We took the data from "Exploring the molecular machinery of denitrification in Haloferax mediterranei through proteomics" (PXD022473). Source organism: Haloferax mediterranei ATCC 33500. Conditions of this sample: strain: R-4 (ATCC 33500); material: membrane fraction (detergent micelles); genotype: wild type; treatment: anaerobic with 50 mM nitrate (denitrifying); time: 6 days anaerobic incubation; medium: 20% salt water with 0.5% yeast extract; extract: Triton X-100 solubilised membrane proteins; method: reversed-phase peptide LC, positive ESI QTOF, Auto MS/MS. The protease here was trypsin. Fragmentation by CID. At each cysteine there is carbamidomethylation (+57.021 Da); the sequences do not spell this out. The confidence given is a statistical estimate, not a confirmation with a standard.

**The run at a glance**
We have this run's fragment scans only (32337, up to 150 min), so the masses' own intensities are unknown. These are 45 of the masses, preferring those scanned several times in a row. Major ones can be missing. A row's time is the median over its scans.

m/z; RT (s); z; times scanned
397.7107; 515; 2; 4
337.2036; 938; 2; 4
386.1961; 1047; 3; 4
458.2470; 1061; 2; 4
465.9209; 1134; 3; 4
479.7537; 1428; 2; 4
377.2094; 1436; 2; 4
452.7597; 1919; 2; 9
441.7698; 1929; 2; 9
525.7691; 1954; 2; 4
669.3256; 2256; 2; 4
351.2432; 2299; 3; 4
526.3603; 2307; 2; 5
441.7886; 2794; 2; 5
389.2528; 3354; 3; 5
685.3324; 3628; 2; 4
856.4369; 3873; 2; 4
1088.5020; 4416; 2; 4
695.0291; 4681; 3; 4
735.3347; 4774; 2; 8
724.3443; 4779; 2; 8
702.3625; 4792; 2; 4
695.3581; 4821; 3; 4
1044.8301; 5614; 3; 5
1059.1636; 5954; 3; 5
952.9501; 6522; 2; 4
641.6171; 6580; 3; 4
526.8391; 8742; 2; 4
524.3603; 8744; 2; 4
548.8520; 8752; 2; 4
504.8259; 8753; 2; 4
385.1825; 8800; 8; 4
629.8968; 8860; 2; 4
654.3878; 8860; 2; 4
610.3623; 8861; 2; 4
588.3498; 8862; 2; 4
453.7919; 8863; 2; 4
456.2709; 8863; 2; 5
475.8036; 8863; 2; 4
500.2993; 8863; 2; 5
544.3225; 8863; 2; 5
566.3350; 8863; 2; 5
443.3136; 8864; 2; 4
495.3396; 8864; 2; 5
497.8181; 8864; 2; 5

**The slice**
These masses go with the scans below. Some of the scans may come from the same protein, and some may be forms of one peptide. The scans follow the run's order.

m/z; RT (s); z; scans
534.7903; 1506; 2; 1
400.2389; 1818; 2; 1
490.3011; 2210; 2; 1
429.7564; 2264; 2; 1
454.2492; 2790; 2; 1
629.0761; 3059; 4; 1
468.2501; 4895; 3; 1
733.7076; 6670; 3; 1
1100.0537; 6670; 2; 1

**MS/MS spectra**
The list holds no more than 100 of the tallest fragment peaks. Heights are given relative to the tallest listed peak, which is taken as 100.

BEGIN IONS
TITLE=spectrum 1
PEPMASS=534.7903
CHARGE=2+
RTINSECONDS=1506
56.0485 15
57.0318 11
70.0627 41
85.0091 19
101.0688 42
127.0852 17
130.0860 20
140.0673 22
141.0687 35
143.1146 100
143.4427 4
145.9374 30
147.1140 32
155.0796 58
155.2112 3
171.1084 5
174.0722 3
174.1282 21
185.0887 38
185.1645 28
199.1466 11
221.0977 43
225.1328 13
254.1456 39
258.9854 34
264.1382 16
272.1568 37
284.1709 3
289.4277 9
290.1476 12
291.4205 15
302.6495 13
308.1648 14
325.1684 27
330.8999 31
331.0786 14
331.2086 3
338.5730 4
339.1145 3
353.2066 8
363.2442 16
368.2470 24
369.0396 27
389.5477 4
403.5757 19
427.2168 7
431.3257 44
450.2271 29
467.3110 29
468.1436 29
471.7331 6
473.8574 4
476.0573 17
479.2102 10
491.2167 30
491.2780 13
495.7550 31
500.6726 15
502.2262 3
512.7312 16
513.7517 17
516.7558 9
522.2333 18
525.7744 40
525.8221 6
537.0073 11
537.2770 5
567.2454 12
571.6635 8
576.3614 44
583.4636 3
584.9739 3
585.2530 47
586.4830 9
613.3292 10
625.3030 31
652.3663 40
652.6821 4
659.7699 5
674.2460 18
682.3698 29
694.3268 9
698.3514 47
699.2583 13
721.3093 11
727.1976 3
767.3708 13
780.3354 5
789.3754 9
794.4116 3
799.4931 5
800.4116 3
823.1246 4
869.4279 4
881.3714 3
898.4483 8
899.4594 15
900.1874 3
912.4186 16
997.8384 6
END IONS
Candidate peptides: {"AVTVLGEDHK": "95%"}
Protein: Arginine--tRNA ligase (argS, I3R1D8)
Ions assigned: 130.0860 [y1-NH3], 143.1146 [a2], 147.1140 [y1], 171.1084 [b2], 254.1456 [b3-H2O], 272.1568 [b3], 284.1709 [y2], 525.7744 [precursor-H2O++], 567.2454 [y5-H2O], 585.2530 [y5], 652.3663 [b7-H2O], 698.3514 [y6], 898.4483 [y8]

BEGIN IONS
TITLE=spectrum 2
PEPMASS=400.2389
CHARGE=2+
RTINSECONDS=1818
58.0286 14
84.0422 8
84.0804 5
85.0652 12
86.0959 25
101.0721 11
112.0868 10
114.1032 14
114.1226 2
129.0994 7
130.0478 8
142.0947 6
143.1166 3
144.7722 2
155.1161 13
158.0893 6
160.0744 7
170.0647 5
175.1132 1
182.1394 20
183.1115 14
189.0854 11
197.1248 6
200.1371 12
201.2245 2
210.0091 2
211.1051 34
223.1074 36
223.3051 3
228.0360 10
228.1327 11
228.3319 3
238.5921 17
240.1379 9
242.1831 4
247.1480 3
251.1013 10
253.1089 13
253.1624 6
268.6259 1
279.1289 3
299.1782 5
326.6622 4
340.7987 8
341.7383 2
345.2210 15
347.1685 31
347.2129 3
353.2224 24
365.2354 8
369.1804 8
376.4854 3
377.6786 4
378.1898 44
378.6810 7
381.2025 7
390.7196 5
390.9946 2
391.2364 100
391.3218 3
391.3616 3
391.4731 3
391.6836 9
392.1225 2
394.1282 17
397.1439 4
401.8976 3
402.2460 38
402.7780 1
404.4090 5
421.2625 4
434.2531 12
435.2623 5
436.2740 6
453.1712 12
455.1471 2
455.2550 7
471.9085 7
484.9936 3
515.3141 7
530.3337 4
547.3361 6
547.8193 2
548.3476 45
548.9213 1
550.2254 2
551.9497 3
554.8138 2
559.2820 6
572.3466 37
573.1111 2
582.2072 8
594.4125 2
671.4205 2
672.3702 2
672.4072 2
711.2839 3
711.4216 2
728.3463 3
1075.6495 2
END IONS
Candidate peptides: not identified

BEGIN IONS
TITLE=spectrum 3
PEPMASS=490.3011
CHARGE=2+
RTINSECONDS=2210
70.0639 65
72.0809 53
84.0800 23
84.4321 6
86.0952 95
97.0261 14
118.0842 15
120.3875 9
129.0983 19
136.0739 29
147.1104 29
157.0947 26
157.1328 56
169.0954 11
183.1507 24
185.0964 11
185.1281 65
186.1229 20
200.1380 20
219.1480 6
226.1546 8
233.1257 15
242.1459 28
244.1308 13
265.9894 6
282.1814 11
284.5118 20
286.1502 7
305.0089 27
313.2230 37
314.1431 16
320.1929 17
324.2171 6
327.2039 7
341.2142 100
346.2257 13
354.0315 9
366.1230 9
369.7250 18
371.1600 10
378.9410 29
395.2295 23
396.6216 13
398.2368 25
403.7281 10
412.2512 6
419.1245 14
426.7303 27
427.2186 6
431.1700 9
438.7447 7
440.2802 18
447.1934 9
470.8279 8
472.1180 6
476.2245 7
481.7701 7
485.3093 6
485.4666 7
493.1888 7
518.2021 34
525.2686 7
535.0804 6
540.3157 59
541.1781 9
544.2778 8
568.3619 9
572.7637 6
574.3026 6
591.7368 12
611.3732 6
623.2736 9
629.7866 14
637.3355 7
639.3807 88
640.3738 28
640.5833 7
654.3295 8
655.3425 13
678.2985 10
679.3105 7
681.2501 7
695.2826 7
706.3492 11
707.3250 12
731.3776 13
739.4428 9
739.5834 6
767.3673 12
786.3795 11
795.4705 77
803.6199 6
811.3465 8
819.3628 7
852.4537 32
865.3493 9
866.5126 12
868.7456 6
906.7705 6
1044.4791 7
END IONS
Candidate peptides: {"LAGVVGAAPPK": "99%"}
Protein: Arginine--tRNA ligase (argS, I3R1D8)
Ions assigned: 70.0639 [immonium P], 72.0809 [immonium V], 84.0800 [immonium K-NH3], 86.0952 [immonium L/I], 147.1104 [y1], 157.0947 [internal-GV], 157.1328 [a2], 169.0954 [internal-AP], 185.1281 [b2], 226.1546 [y2-H2O], 242.1459 [b3], 313.2230 [a4], 320.1929 [y7++], 341.2142 [b4], 369.7250 [y8++], 395.2295 [y4-NH3], 398.2368 [y9++], 412.2512 [y4], 440.2802 [b5], 540.3157 [y6], 639.3807 [b8], 795.4705 [y9], 866.5126 [y10]

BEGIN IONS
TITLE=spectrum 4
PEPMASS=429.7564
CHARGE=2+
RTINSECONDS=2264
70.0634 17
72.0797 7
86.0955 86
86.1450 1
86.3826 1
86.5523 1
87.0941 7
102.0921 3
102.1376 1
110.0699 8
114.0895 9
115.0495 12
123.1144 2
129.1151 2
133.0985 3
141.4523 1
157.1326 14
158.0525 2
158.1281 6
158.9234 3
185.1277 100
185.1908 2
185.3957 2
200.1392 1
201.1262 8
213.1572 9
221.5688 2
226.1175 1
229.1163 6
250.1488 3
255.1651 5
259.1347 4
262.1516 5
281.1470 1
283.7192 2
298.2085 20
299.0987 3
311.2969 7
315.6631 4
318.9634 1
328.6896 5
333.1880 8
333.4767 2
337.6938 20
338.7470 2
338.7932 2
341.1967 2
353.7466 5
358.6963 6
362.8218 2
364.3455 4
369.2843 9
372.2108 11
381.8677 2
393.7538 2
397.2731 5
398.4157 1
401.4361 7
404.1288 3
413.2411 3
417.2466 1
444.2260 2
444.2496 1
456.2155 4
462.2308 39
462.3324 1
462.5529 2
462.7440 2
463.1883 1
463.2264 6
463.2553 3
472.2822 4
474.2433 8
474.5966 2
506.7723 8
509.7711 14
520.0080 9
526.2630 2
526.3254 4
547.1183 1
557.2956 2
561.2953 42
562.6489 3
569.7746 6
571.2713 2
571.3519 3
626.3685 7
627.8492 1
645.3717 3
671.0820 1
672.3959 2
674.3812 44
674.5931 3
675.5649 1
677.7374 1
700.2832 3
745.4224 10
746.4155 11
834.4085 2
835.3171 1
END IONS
Candidate peptides: {"LALVEASR": "99%"}
Protein: Arginine--tRNA ligase (argS, I3R1D8)
Ions assigned: 72.0797 [immonium V], 86.0955 [immonium L/I], 157.1326 [a2], 185.1277 [b2], 213.1572 [internal-LV], 229.1163 [internal-VE], 262.1516 [y2], 298.2085 [b3], 328.6896 [y6-H2O++], 333.1880 [y3], 337.6938 [y6++], 369.2843 [a4], 397.2731 [b4], 413.2411 [internal-ALVE], 444.2260 [y4-H2O], 462.2308 [y4], 526.3254 [b5], 561.2953 [y5], 674.3812 [y6], 745.4224 [y7]

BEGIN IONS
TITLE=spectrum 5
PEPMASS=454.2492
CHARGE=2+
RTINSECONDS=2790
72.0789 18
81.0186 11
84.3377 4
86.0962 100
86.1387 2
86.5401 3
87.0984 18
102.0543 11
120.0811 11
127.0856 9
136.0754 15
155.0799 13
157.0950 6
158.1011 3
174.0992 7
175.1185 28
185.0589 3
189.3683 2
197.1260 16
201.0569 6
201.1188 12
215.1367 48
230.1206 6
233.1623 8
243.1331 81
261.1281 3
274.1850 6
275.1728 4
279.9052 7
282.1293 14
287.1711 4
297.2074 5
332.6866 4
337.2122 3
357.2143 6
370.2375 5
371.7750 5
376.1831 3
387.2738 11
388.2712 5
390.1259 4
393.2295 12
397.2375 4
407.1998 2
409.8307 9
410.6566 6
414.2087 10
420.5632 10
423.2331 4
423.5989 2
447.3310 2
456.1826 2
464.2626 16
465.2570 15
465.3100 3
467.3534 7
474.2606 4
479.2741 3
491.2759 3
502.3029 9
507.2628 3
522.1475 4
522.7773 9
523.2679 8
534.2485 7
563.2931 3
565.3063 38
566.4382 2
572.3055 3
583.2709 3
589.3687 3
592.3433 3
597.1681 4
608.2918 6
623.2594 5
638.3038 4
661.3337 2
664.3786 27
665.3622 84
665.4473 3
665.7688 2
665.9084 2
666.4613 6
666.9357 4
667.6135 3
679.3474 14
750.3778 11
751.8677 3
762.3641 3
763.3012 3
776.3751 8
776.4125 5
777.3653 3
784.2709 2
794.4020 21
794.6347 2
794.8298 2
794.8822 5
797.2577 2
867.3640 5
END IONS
Candidate peptides: {"IEYDLVR": "99%"}
Protein: Arginine--tRNA ligase (argS, I3R1D8)
Ions assigned: 72.0789 [immonium V], 86.0962 [immonium L/I], 87.0984 [immonium L/I 13C], 102.0543 [immonium E], 136.0754 [immonium Y], 175.1185 [y1], 215.1367 [a2], 243.1331 [b2], 274.1850 [y2], 387.2738 [y3], 502.3029 [y4], 665.3622 [y5], 777.3653 [y6-NH3], 794.4020 [y6]

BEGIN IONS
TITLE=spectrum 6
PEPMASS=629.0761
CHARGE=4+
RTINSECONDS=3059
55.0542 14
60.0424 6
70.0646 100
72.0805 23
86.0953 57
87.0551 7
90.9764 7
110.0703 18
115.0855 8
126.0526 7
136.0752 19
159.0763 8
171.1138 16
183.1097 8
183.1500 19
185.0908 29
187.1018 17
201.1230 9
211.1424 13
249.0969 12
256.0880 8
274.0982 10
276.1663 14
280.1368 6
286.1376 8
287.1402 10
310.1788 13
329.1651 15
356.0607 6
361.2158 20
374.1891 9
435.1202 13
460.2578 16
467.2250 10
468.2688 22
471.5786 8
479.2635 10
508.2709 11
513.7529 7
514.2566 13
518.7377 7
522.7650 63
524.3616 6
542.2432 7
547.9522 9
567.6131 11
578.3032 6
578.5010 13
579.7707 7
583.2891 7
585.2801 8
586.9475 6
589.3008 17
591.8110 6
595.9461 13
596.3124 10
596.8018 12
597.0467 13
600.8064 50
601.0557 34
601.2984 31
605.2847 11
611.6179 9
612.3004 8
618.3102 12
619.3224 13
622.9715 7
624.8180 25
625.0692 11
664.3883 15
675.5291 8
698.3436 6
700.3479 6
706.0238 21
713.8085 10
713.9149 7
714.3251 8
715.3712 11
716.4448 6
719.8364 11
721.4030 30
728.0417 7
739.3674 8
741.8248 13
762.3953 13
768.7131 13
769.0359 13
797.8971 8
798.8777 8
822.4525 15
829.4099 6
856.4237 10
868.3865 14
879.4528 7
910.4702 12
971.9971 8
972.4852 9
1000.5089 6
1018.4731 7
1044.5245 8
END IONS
Candidate peptides: {"LPSTGDSVVVEHTSANPTGPVHVGR": "99%"}
Protein: Arginine--tRNA ligase (argS, I3R1D8)
Ions assigned: 70.0646 [immonium P], 72.0805 [immonium V], 86.0953 [immonium L/I], 87.0551 [immonium N], 110.0703 [immonium H], 183.1500 [a2], 211.1424 [b2], 286.1376 [internal-PST], 361.2158 [y7++], 460.2578 [y9++], 467.2250 [internal-VEHT], 468.2688 [y4], 508.2709 [y10-H2O++], 596.3124 [y12++], 619.3224 [y18+++], 624.8180 [precursor-NH3++++], 625.0692 [precursor-NH3++++ 13C], 664.3883 [y6], 715.3712 [y14++], 721.4030 [y7], 739.3674 [y22+++], 797.8971 [b16++], 822.4525 [y8], 829.4099 [y16++], 856.4237 [b9], 971.9971 [y19++]

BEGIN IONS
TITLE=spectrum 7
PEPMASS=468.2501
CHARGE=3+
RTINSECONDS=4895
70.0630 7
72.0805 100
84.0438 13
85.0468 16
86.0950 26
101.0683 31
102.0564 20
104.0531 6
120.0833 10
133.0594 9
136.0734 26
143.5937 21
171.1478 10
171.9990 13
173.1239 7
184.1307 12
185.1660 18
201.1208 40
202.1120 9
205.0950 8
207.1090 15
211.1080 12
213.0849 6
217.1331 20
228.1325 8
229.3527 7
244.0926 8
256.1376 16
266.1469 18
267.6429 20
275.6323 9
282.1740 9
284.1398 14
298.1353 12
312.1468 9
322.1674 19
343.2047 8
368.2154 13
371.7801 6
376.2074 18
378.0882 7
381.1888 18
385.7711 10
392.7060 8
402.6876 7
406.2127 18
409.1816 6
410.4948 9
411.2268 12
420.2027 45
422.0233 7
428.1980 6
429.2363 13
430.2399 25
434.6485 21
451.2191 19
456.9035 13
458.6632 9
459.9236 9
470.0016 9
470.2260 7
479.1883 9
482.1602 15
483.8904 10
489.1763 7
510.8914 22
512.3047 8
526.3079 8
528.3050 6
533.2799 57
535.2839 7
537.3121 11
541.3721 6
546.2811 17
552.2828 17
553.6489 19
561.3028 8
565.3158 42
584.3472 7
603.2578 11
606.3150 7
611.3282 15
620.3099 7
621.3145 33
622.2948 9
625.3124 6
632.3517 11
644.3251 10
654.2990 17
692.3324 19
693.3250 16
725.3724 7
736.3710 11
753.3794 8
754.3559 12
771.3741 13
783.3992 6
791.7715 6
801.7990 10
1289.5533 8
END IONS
Candidate peptides: {"VETVVDQVLGGMR": "90%"}
Protein: Arginine--tRNA ligase (argS, I3R1D8)
Ions assigned: 72.0805 [immonium V], 84.0438 [immonium E-H2O], 86.0950 [immonium L/I], 102.0564 [immonium E], 104.0531 [immonium M], 201.1208 [a2], 211.1080 [b2-H2O], 228.1325 [internal-LGG], 411.2268 [b4-H2O], 420.2027 [y4], 429.2363 [b4], 528.3050 [b5], 533.2799 [y5], 625.3124 [b6-H2O], 632.3517 [y6], 753.3794 [b7-H2O], 754.3559 [b7-NH3], 771.3741 [b7]

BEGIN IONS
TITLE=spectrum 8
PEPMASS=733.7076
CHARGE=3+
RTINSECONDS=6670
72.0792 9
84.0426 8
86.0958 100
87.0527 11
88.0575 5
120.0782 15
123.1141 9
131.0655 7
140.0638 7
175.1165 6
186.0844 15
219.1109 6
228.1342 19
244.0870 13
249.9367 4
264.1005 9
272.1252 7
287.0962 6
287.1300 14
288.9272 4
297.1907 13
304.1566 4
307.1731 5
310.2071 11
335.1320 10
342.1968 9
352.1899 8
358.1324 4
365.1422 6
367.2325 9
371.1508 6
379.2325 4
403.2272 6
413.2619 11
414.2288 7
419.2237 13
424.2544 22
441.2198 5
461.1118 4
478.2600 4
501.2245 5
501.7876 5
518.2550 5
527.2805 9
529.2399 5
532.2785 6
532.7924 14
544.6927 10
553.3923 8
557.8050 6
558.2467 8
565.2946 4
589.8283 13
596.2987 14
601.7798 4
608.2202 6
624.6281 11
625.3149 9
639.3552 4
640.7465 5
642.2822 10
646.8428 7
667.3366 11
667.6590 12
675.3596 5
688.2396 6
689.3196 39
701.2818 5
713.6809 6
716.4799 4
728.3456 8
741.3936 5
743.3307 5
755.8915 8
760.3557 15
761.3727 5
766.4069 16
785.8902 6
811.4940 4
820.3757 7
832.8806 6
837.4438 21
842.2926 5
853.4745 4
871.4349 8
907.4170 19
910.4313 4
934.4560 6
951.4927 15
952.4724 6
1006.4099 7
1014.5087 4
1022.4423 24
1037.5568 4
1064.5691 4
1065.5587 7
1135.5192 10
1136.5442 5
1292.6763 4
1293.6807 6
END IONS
Candidate peptides: {"NPIVGDAVANLLDFAGNDVER": "98%"}
Protein: Arginine--tRNA ligase (argS, I3R1D8)
Ions assigned: 72.0792 [immonium V], 84.0426 [immonium E-H2O], 86.0958 [immonium L/I], 120.0782 [immonium F], 175.1165 [y1], 186.0844 [internal-AN], 219.1109 [internal-FA], 228.1342 [internal-NL], 287.0962 [internal-GND], 287.1300 [y2-NH3], 297.1907 [a3], 304.1566 [y2], 307.1731 [b3-H2O], 358.1324 [internal-AGND], 367.2325 [internal-PIVG], 403.2272 [y3], 424.2544 [b4], 501.2245 [y4-NH3], 518.2550 [y4], 596.2987 [b6], 667.3366 [b7], 689.3196 [y6], 743.3307 [y7-NH3], 760.3557 [y7], 766.4069 [b8], 837.4438 [b9], 907.4170 [y8], 934.4560 [b10-NH3], 951.4927 [b10], 1022.4423 [y9], 1064.5691 [b11], 1135.5192 [y10], 1292.6763 [b13], 1293.6807 [b13 13C]

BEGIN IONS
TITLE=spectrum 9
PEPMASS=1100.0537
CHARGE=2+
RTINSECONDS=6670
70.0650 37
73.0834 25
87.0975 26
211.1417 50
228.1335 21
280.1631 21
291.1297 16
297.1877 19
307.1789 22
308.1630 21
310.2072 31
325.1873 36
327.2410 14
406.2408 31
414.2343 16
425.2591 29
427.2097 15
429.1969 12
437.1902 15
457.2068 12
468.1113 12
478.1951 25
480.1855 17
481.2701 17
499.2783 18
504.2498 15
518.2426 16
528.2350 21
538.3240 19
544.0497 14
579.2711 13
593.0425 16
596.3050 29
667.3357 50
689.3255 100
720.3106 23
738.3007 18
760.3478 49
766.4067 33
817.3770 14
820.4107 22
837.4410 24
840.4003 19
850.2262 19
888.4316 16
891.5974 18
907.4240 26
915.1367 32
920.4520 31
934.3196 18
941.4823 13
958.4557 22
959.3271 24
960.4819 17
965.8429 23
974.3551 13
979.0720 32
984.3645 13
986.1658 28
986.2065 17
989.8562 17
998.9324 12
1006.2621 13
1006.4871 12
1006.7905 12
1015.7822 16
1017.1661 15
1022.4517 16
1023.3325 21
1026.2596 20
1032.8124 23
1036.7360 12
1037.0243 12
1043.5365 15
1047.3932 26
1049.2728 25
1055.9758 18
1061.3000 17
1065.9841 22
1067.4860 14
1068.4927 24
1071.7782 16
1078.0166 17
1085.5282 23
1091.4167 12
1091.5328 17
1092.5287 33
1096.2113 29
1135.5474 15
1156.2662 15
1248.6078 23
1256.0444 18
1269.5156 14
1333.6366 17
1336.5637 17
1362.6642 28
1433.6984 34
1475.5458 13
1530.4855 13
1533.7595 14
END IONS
The same neutral mass as scan 8, in a different charge state and at about the same time. Shared peaks include scan 8's b6, b7, b8, b9, y6, y7, y8 and y9.
Candidate peptides: {"NPIVGDAVANLLDFAGNDVER": "99%"}
Protein: Arginine--tRNA ligase (argS, I3R1D8)
Ions assigned: 70.0650 [immonium P], 297.1877 [a3], 307.1789 [b3-H2O], 308.1630 [b3-NH3], 325.1873 [b3], 406.2408 [b4-H2O], 481.2701 [b5], 579.2711 [b6-NH3], 596.3050 [b6], 667.3357 [b7], 689.3255 [y6], 760.3478 [y7], 766.4067 [b8], 820.4107 [b9-NH3], 837.4410 [b9], 888.4316 [y17++], 907.4240 [y8], 1022.4517 [y9], 1091.5328 [precursor-NH3++], 1135.5474 [y10], 1248.6078 [y11], 1362.6642 [y12], 1433.6984 [y13]

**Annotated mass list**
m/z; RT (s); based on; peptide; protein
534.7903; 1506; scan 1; AVTVLGEDHK; argS
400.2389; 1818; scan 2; unknown; -
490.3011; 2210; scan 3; LAGVVGAAPPK; argS
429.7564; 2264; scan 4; LALVEASR; argS
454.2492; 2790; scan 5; IEYDLVR; argS
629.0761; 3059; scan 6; LPSTGDSVVVEHTSANPTGPVHVGR; argS
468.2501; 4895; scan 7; VETVVDQVLGGMR; argS
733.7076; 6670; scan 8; NPIVGDAVANLLDFAGNDVER; argS
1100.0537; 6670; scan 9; NPIVGDAVANLLDFAGNDVER; argS

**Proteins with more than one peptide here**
- Scans 1, 3, 4, 5, 6, 7, 8 and 9: 7 peptides of Arginine--tRNA ligase (argS, I3R1D8). These scans cover residues 48-58, 110-134, 137-157, 192-198, 240-252, 339-348 and 562-569 of its 587 residues.